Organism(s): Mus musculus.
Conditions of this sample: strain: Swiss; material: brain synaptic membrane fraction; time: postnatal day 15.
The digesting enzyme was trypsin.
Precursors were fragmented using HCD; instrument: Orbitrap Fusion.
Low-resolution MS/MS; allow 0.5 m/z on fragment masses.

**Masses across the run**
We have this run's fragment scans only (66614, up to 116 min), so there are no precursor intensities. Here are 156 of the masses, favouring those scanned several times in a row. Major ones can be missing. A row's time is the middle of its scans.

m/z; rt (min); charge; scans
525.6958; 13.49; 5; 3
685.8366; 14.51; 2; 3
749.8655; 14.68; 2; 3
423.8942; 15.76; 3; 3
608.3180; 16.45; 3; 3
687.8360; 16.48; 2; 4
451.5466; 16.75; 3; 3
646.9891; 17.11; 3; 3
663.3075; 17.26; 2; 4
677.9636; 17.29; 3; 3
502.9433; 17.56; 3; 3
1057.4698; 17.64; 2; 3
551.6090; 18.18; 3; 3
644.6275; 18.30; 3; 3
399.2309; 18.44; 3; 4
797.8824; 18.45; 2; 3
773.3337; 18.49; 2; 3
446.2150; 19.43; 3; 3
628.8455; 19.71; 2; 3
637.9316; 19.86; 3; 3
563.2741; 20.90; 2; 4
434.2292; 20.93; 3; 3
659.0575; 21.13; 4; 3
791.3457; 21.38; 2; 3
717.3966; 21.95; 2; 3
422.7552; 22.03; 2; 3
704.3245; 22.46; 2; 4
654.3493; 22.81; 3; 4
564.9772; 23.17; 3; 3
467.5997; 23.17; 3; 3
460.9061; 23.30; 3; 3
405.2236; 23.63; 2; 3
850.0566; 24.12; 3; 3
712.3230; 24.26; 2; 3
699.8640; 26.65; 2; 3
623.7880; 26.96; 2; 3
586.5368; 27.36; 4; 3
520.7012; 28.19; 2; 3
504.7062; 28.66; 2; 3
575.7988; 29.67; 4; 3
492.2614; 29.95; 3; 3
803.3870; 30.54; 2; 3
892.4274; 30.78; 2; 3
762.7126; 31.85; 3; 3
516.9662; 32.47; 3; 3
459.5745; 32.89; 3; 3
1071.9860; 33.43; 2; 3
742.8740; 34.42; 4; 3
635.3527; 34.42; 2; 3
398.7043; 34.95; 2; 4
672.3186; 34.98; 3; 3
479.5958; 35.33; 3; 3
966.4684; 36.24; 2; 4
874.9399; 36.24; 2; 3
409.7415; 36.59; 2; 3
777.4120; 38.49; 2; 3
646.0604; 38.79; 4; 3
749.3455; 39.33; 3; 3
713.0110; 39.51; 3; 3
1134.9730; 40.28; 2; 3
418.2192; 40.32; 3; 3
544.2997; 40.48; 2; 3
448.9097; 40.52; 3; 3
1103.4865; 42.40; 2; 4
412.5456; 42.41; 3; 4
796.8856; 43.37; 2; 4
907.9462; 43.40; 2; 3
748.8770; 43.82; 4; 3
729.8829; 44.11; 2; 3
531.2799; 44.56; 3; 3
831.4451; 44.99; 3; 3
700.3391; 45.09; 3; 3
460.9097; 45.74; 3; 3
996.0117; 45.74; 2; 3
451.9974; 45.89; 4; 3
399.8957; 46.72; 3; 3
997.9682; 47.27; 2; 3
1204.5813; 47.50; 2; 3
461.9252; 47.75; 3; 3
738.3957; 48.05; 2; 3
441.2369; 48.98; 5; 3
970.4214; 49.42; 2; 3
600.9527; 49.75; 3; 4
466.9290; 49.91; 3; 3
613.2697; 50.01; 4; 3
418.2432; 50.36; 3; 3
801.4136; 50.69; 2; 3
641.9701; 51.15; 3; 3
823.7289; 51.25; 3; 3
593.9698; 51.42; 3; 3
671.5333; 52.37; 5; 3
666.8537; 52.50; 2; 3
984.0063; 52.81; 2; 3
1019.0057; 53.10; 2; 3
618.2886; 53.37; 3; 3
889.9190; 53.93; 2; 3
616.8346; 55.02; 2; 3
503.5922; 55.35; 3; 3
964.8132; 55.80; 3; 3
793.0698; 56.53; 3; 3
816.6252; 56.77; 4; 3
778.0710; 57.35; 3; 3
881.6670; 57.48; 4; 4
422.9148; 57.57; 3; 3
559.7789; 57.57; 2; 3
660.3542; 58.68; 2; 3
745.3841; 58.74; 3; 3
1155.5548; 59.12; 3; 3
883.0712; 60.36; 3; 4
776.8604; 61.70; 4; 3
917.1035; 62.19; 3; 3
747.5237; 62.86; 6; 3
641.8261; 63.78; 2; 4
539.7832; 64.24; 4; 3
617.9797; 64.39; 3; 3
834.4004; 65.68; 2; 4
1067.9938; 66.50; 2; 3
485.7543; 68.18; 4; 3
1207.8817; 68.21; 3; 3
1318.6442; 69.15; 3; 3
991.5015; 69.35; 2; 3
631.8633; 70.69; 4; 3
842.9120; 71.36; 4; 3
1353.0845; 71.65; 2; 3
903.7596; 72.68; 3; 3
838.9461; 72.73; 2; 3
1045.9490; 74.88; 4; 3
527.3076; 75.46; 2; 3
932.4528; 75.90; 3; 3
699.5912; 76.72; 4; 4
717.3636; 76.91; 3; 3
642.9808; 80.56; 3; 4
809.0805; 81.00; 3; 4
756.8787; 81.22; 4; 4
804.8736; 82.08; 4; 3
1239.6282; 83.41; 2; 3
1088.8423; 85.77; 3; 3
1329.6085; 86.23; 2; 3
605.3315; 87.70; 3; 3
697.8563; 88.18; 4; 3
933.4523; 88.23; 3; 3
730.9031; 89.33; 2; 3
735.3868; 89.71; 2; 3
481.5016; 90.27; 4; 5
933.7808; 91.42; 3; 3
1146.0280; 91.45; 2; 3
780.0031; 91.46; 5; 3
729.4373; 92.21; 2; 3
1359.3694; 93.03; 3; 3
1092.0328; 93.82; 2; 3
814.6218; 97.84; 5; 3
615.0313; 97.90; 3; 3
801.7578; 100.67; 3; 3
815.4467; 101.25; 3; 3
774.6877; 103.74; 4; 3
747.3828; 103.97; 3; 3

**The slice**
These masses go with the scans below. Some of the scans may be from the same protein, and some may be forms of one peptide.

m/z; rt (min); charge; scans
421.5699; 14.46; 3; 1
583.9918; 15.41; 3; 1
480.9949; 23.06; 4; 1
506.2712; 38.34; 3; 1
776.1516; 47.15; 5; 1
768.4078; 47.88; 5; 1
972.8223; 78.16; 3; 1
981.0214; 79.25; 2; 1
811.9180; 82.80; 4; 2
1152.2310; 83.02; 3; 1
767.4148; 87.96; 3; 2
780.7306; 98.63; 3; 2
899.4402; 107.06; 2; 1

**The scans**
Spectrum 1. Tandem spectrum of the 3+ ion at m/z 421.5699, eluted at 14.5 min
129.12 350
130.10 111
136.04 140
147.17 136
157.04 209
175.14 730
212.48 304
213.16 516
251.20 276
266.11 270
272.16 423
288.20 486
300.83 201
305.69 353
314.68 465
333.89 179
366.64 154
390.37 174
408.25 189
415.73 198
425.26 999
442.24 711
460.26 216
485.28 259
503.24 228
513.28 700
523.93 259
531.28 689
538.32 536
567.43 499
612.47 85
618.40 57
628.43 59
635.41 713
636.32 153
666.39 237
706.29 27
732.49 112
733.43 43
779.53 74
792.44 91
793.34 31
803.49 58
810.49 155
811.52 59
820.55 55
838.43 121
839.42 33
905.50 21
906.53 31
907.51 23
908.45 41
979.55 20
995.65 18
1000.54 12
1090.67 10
Proposed sequence: ESSRAPPLHLR (confidence 0.99)
Interpreted peaks: y1-H2O (157.04), y1 (175.14), y5^3+ (212.48), b5^2+ (266.11), y2 (288.20), b6-H2O^2+ (305.69), b6^2+ (314.68), y6^2+ (366.64), y3-NH3 (408.25), p-H2O^3+ (415.73), y3 (425.26), b4-H2O (442.24), b4 (460.26), b5-H2O (513.28), y9^2+ (523.93), b5 (531.28), y4 (538.32), y10^2+ (567.43), y5-NH3 (618.40), b6 (628.43), y5 (635.41), y5 M+1 (636.32), y6 (732.49), y6 M+1 (733.43), y7 (803.49), b8-H2O (820.55), b8 (838.43), b8 M+1 (839.42)

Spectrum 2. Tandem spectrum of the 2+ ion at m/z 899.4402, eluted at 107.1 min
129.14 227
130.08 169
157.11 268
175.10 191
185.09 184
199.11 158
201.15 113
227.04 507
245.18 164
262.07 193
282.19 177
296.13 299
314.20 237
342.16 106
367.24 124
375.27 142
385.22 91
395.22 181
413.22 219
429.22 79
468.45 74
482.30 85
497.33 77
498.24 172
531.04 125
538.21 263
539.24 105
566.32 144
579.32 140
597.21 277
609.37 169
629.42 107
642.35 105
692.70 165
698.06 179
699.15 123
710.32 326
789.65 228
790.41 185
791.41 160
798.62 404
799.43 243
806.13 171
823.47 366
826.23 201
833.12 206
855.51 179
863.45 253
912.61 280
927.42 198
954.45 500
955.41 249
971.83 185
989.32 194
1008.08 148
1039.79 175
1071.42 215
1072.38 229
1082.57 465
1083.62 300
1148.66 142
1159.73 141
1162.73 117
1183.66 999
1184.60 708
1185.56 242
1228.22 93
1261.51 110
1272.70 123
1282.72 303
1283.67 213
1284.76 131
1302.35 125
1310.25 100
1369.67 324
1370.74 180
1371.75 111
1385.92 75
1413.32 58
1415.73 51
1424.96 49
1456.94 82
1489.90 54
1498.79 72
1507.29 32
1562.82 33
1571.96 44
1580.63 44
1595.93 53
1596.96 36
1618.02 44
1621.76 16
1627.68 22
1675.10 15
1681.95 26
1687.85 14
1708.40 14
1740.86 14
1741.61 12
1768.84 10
Proposed sequence: DSPESVTQMLTAYLSR (confidence 0.99)
Interpreted peaks: y1-H2O (157.11), y1 or a2 (175.10), b2-H2O (185.09), y2-NH3 (245.18), y2 (262.07), y3 (375.27), b4 (429.22), b5-H2O (498.24), y4 (538.21), y4 M+1 (539.24), b6-H2O (597.21), y5 (609.37), y6 (710.32), y14^2+ (798.62), y7 (823.47), y8 (954.45), y8 M+1 (955.41), b10-NH3 (1071.42), y9 (1082.57), y9 M+1 (1083.62), y10 (1183.66), y10 M+1 (1184.60), y11 (1282.72), y11 M+1 (1283.67), y12 (1369.67), y12 M+1 (1370.74), y13 (1498.79), y14 (1595.93), y14 M+1 (1596.96)

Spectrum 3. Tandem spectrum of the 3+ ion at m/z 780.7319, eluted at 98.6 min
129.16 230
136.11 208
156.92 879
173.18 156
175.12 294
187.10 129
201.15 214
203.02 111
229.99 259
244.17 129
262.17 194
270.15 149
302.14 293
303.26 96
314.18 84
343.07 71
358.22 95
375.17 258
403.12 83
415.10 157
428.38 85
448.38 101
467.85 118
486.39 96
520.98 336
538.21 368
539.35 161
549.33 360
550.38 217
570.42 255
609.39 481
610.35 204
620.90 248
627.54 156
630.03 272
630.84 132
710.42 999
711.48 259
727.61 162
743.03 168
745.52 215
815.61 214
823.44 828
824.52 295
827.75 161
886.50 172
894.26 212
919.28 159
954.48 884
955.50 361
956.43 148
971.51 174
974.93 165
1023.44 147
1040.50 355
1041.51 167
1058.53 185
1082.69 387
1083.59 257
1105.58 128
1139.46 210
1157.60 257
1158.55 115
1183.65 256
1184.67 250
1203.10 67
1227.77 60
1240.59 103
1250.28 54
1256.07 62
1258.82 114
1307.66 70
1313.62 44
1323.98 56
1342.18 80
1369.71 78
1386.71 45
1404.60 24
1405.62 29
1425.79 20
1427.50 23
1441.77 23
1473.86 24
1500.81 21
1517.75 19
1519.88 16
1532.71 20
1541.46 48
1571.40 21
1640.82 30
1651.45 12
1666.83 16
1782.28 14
Compared with scan 2, the neutral mass is about 542.31 Da heavier. The peaks in common include that scan's y4, y5, y6, y7, y8, y9, y10 and y12. Shifted by that mass: scan 2's b4 to 971.51 (b9 here).
Proposed sequence: SDVLKDSPESVTQMLTAYLSR (confidence 0.99)
Interpreted peaks: imm. Y (136.11), y1 (175.12), b2 (203.02), y2-H2O (244.17), y2 (262.17), b3 (302.14), y3-NH3 (358.22), y3 (375.17), b4 (415.10), b9^2+ (486.39), b10-H2O^2+ (520.98), y4 (538.21), y4 M+1 (539.35), b11-H2O^2+ (570.42), y5 (609.39), y5 M+1 (610.35), b12-H2O^2+ (620.90), b12^2+ (630.03), y6 (710.42), y6 M+1 (711.48), b7 (745.52), y7 (823.44), y7 M+1 (824.52), y8 (954.48), y8 M+1 (955.50), b9 (971.51), b18-NH3^2+ or b18-H2O^2+ (974.93), b19^2+ or b10-H2O (1040.50), b10 (1058.53), y9 (1082.69), b11 (1157.60), b11 M+1 (1158.55), y10 (1183.65), b12-H2O (1240.59), y12 (1369.71), b13 (1386.71), b14-NH3 (1500.81), b14 (1517.75)

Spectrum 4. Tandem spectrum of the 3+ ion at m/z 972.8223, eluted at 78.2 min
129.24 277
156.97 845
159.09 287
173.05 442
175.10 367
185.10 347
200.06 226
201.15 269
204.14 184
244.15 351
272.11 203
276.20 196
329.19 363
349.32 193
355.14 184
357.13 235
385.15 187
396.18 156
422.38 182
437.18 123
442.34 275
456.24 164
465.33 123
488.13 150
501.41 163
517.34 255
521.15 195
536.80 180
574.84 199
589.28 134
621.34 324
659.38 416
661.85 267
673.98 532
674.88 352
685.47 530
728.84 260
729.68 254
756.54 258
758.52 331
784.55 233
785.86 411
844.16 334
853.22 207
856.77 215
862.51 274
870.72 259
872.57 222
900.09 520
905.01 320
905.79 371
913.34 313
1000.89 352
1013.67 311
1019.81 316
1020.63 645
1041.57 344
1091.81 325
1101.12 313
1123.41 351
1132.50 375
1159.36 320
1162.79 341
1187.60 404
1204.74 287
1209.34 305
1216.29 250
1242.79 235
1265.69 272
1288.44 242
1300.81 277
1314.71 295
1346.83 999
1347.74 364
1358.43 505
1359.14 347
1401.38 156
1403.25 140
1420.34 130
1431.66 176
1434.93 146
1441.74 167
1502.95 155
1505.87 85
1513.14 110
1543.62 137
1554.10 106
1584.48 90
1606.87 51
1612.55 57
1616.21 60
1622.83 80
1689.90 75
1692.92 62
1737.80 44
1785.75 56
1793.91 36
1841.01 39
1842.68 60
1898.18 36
Proposed sequence: AEPSNSEASRVLAEQPSAADFVAATLQR at M+1 (confidence 0.98)
Interpreted peaks: a2 (173.05), y1 (175.10), b2 (201.15), b4 (385.15), y4 (517.34), b12^2+ (621.34), y6 (659.38), y13^2+ (673.98), y7 (758.52), b15^2+ (785.86), y8 (905.79), b18^2+ (913.34), y9 (1020.63), y10 (1091.81), y21^2+ (1101.12), y11 (1162.79), y23^2+ (1209.34), y25-H2O^2+ (1300.81), y13 (1346.83), y13 M+1 (1347.74), y26^2+ (1358.43), b14 (1441.74)

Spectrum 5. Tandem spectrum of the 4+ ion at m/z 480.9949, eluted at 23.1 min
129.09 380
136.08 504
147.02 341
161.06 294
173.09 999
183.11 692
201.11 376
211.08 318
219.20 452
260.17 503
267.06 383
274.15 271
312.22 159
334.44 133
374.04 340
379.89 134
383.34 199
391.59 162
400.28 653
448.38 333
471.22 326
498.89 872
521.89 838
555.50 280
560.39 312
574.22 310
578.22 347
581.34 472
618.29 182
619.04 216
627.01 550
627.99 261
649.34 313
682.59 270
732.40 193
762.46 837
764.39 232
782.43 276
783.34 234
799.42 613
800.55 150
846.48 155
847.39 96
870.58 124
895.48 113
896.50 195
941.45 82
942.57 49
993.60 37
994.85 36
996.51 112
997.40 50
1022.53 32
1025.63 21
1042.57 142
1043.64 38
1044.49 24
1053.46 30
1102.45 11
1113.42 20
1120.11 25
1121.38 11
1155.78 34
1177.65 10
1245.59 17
Proposed sequence: YMTSGQGSLTLNHKEVR (confidence 0.90)
Interpreted peaks: imm. Y (136.08), a2 (267.06), y2 (274.15), y6^2+ (391.59), y7^2+ (448.38), y8^2+ (498.89), y9^2+ (555.50), b12-H2O^2+ or y11-H2O^2+ (618.29), b12^2+ or y11^2+ (627.01), y12-H2O^2+ (682.59), y6-H2O (764.39), y6 (782.43), y16-H2O^2+ (870.58), y7 (895.48), y8 (996.51), y8 M+1 (997.40)

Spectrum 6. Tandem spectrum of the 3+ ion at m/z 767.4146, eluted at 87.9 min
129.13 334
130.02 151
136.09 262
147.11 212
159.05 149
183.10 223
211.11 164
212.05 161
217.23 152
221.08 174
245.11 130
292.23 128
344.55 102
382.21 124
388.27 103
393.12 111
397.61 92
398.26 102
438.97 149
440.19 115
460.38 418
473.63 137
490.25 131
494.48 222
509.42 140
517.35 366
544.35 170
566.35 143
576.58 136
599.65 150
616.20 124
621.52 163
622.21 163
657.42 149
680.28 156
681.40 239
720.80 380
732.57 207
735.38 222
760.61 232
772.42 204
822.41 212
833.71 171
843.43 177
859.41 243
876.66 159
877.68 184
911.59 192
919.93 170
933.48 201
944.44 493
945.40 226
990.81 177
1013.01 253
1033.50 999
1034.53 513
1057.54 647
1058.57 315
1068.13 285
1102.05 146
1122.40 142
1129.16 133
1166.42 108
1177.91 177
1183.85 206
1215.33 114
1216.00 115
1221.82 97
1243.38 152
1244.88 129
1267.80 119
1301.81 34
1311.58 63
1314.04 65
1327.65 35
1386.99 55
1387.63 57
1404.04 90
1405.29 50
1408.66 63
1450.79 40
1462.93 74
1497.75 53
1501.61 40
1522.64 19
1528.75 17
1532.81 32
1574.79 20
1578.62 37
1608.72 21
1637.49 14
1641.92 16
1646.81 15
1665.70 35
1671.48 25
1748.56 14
Proposed sequence: LYFRELPNPLLTYQLYEK (confidence 0.99)
Interpreted peaks: y1-H2O (129.13), imm. Y (136.09), y1 (147.11), b7^2+ (460.38), b8^2+ (517.35), b10^2+ (622.21), y5 (680.28), b12-H2O^2+ or b12-NH3^2+ (720.80), b6 (822.41), y6 (843.43), y7 (944.44), y7 M+1 (945.40), b16^2+ or y16^2+ (1013.01), b8 (1033.50), b8 M+1 (1034.53), y8 (1057.54), y8 M+1 (1058.57), y10 (1267.80), y13-NH3 (1574.79)

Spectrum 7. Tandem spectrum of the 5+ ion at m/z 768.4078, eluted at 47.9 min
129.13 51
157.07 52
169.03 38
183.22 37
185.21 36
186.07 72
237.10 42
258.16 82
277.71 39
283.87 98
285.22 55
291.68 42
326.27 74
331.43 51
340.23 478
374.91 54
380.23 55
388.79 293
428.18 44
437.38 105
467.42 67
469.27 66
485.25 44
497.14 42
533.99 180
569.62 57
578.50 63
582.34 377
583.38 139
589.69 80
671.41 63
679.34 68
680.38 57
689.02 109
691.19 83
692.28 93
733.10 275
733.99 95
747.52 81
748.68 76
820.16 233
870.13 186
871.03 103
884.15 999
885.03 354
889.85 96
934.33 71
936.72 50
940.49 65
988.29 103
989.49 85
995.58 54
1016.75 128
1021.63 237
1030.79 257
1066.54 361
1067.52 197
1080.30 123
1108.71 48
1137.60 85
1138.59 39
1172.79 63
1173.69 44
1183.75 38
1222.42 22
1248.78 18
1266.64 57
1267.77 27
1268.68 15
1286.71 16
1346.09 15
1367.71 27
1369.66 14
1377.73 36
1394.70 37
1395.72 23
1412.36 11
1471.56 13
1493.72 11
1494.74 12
Proposed sequence: TNRPLPPPPSQRPAEQPPVVGQVQEAPSIGLNNSHK at M+1 (confidence 0.70); alternatively TNRPLPPPPSQRPAEQPPVVGQVQ[+0.9840]EAPSIGLNNSHK (confidence 0.10); alternatively TNRPLPPPPSQRPAEQPPVVGQ[+0.9840]VQEAPSIGLNNSHK (confidence 0.05); alternatively another sequence or form (confidence 0.15)
Interpreted peaks (best match): y1-H2O (129.13), y3^2+ (186.07), y2 (283.87), b5^2+ (291.68), b6^2+ (340.23), b7^2+ (388.79), b8^2+ (437.38), b4 (469.27), y4 (485.25), y10^2+ (533.99), b5 (582.34), b5 M+1 (583.38), b12^2+ (671.41), b6 (679.34), y20^3+ (691.19), y14^2+ (747.52), b15^2+ (820.16), b16^2+ (884.15), y17^2+ (889.85), b19-H2O^2+ or y29^3+ (1021.63), b19^2+ (1030.79), y10 (1066.54), y10 M+1 (1067.52), b21^2+ (1108.71), y11 (1137.60), y11 M+1 (1138.59), b22^2+ (1172.79), b23^2+ (1222.42), y12 (1266.64), y12 M+1 (1267.77), y13 (1394.70), y13 M+1 (1395.72), y14 (1493.72), y14 M+1 (1494.74)

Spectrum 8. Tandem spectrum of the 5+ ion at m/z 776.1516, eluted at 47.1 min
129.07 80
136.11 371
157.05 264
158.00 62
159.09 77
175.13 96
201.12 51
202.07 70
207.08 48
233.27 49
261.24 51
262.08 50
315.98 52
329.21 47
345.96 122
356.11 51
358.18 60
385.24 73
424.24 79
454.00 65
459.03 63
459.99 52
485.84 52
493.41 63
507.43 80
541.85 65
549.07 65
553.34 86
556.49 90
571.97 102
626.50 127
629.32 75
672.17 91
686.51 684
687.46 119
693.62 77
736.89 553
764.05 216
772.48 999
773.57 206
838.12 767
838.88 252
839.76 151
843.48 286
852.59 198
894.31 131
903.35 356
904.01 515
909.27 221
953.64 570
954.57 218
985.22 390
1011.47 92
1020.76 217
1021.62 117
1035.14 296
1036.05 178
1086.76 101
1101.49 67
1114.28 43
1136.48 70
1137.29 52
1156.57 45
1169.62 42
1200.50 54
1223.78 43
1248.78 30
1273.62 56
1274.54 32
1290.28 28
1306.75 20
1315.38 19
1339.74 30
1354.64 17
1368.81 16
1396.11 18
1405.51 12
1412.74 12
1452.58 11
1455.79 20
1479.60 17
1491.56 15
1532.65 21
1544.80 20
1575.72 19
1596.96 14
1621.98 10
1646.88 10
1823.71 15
Proposed sequence: AHHPLSGSPEENSSTATMAYMMATPARAEPSNSEASR at M+3 (confidence 0.95)
Interpreted peaks: imm. Y (136.11), y1-H2O (157.05), y1 (175.13), b3 (345.96), y8^2+ (424.24), b10^2+ (507.43), y5 (549.07), b5 (556.49), b11^2+ (571.97), b13^2+ or a7 (672.17), y13^2+ (686.51), y14^2+ (736.89), y16^2+ (838.12), b17-H2O^2+ (843.48), b17^2+ (852.59), y17^2+ (903.35), b18-H2O^2+ or b18-NH3^2+ (909.27), b19^2+ (953.64), y18^2+ (985.22), y19-H2O^2+ (1011.47), y19^2+ (1020.76), b20^2+ (1035.14), y21^2+ (1136.48)

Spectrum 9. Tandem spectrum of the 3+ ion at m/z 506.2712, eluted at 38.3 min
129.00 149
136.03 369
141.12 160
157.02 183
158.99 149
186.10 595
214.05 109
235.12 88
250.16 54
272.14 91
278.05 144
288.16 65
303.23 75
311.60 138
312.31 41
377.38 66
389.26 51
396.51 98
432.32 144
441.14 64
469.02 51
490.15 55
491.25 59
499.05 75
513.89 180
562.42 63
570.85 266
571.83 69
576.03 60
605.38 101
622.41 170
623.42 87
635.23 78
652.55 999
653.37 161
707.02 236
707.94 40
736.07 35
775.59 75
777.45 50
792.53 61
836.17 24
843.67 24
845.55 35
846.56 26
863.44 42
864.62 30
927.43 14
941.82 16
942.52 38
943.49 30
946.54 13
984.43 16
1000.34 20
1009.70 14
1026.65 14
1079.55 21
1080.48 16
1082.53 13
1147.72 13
Proposed sequence: NVYNYAGLPPRPR (confidence 0.99)
Interpreted peaks: imm. Y (136.03), y1-H2O (157.02), a2 (186.10), b2 (214.05), y2 (272.14), y5^2+ (311.60), y7^2+ (396.51), y8^2+ (432.32), b4 (491.25), y9^2+ (513.89), y10^2+ (570.85), y5-NH3 (605.38), y5 (622.41), y11^2+ (652.55), y7 (792.53), y8 (863.44), y8 M+1 (864.62), y9 (1026.65)

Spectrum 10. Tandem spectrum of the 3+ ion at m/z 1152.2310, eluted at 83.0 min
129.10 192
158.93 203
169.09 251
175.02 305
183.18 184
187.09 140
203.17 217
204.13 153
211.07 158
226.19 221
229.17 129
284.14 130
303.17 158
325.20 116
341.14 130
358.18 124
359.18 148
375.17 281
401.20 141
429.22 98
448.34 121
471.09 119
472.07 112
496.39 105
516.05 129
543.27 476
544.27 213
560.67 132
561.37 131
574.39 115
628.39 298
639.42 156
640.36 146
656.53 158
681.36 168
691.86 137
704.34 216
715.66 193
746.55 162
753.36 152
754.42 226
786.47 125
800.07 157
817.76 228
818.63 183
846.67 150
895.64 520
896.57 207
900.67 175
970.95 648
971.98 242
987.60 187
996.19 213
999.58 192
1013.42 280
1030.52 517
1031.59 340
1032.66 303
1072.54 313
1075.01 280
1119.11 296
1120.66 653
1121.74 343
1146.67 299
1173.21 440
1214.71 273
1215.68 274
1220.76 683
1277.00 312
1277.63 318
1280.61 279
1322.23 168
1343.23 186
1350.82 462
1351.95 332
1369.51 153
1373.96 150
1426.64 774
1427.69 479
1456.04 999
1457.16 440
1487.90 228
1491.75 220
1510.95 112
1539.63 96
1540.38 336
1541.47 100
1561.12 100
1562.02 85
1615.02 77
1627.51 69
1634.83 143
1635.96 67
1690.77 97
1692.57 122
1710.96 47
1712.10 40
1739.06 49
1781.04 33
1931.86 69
Proposed sequence: AMGDPAPIFLSDGTAAAQ[+0.9840]CPMGASAPQPGLPEKVR at M+2 (confidence 0.45); alternatively AMGDPAPIFLSDGTAAAQCPMGASAPQ[+0.9840]PGLPEKVR at M+2 (confidence 0.35); alternatively AMGDPAPIFLSDGTAAAQCPMGASAPQPGLPEKVR at M+3 (confidence 0.10)
Interpreted peaks (best match): y1 or a2 (175.02), b2 (203.17), b4 (375.17), y8^2+ (448.34), b6 (543.27), b6 M+1 (544.27), y5 (628.39), b8 (753.36), y8 (895.64), y8 M+1 (896.57), y29^3+ (970.95), y20-H2O^2+ (996.19), b10 (1013.42), a11 (1072.54), y10 (1120.66), y10 M+1 (1121.74), b12 or b26^2+ (1215.68), y25^2+ (1220.76), y26^2+ (1277.00), y27^2+ (1350.82), b15-H2O (1426.64), b15-H2O M+1 (1427.69), y29^2+ (1456.04), y16 (1634.83), y16 M+1 (1635.96)

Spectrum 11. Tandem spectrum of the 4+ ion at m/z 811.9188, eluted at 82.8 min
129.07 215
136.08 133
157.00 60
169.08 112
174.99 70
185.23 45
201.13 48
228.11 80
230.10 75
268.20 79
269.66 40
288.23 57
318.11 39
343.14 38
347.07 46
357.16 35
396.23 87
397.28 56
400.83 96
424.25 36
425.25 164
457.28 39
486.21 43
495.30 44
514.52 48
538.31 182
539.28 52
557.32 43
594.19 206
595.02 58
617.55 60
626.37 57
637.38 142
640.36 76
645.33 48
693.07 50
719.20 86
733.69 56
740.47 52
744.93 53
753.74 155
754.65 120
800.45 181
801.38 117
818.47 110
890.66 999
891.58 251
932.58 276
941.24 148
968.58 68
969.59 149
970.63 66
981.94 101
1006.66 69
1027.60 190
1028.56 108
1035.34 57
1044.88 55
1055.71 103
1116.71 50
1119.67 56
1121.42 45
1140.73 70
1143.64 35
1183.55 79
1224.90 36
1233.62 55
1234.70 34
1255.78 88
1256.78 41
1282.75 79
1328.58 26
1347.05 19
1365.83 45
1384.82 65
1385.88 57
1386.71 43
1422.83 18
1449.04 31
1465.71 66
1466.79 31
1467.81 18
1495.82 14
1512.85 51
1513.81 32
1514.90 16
Proposed sequence: VKGPIMSQYDNMTPAVQEDLGGIYVIHLR (confidence 0.99)
Interpreted peaks: imm. Y (136.08), b2 (228.11), b3-NH3 (268.20), y4^2+ (269.66), y2 (288.23), b7^2+ (357.16), y6^2+ (400.83), y3 (425.25), y7^2+ (457.28), b5 (495.30), y4 (538.31), y4 M+1 (539.28), y16^3+ (594.19), b6 (626.37), y5 (637.38), y6 (800.45), y6 M+1 (801.38), y16^2+ (890.66), y17^2+ (941.24), y9 (1027.60), y9 M+1 (1028.56), b10 (1119.67), y10 (1140.73), b11 (1233.62), b11 M+1 (1234.70), y11 (1255.78), y11 M+1 (1256.78), y12 (1384.82), y12 M+1 (1385.88), b13 (1465.71), b13 M+1 (1466.79), y13 (1512.85), y13 M+1 (1513.81)

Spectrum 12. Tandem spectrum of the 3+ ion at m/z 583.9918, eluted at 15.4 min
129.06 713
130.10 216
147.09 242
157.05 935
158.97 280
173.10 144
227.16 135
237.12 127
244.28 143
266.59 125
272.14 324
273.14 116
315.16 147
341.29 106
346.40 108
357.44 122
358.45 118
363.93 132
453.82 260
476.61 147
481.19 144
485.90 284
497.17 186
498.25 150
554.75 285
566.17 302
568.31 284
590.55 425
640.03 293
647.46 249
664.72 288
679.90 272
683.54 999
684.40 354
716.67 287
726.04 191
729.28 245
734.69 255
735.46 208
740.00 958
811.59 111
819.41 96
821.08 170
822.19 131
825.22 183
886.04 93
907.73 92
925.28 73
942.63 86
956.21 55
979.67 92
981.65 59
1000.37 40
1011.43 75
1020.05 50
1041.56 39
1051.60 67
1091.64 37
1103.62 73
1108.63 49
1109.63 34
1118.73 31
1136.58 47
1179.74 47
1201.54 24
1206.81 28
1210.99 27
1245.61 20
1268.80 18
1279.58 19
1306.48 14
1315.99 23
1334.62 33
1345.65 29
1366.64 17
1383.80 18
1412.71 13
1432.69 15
Proposed sequence: TGLLSVAEGKEGRHPAK (confidence 0.99)
Interpreted peaks: y1-H2O (129.06), y1 (147.09), b2 (158.97), a3 (244.28), b3 (272.14), y3 (315.16), y10^2+ (554.75), y11^2+ (590.55), y12^2+ (640.03), y6-H2O (647.46), y13^2+ (683.54), y14^2+ (740.00), y16^2+ (825.22), y9 (979.67), y10-NH3 (1091.64), y10 (1108.63), y10 M+1 (1109.63), y11 (1179.74)

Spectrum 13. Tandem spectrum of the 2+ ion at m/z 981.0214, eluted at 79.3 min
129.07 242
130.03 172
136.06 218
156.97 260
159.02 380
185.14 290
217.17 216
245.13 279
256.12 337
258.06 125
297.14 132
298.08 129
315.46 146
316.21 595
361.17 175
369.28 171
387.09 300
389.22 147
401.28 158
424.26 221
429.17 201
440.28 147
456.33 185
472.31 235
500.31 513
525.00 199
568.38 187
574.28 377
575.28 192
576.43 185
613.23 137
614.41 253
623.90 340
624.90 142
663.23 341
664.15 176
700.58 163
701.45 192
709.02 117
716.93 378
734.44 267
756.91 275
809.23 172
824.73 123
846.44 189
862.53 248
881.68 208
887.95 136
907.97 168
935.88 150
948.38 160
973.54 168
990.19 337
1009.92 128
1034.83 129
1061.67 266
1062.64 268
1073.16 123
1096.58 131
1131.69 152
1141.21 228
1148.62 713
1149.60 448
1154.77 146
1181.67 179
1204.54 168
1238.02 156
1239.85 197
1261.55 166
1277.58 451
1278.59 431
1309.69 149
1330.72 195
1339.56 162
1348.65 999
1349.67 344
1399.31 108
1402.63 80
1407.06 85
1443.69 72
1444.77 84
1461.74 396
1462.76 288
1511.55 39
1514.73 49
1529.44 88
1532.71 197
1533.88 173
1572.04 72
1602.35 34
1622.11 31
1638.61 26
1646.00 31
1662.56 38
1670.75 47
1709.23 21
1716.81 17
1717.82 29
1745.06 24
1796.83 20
Proposed sequence: MLALALAESAQQASSQTLK (confidence 0.99)
Interpreted peaks: y1-H2O (129.07), a2 (217.17), b2 (245.13), b3 (316.21), y3 (361.17), a4 (401.28), b4 (429.17), a5 or y4-NH3 (472.31), b5 (500.31), b6 (613.23), y6 (663.23), y6 M+1 (664.15), y7 (734.44), y8 (862.53), y10 (1061.67), y11 (1148.62), y11 M+1 (1149.60), y12 (1277.58), y12 M+1 (1278.59), y13 (1348.65), y13 M+1 (1349.67), y14-H2O (1443.69), y14-NH3 or a15 (1444.77), y14 (1461.74), y14 M+1 (1462.76), y15-H2O (1514.73), y15 (1532.71), y15 M+1 (1533.88), y16 (1646.00), y17 (1716.81), b18-H2O (1796.83)

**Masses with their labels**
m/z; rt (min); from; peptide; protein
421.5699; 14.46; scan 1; ESSRAPPLHLR; Arhgap32
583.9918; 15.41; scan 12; TGLLSVAEGKEGRHPAK; Arhgap32
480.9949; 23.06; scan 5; YMTSGQGSLTLNHKEVR; Arhgap32
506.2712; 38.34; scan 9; NVYNYAGLPPRPR; Arhgap32
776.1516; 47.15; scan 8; AHHPLSGSPEENSSTATMAYMMATPARAEPSNSEASR at M+3; Arhgap32
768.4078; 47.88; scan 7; TNRPLPPPPSQRPAEQPPVVGQVQEAPSIGLNNSHK at M+1 (modification uncertain); Arhgap32
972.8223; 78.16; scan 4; AEPSNSEASRVLAEQPSAADFVAATLQR at M+1; Arhgap32
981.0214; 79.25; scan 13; MLALALAESAQQASSQTLK; Arhgap32
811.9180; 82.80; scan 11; VKGPIMSQYDNMTPAVQEDLGGIYVIHLR; Arhgap32
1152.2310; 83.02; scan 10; AMGDPAPIFLSDGTAAAQ[+0.9840]CPMGASAPQPGLPEKVR at M+2 (uncertain); Arhgap32
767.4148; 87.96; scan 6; LYFRELPNPLLTYQLYEK; Arhgap32
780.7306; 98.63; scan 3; SDVLKDSPESVTQMLTAYLSR; Arhgap32
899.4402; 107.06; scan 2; DSPESVTQMLTAYLSR; Arhgap32

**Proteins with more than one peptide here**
- Scans 1, 2, 3, 4, 5, 6, 7, 8, 9, 10, 11, 12 and 13: 13 peptides of Rho GTPase-activating protein 32 (Arhgap32, Q811P8). These scans cover residues 201-221, 448-465, 1044-1062, 1248-1302, 1306-1341, 1357-1402, 1703-1715, 1768-1796, 1804-1820 and 1929-1945 of its 2089 residues.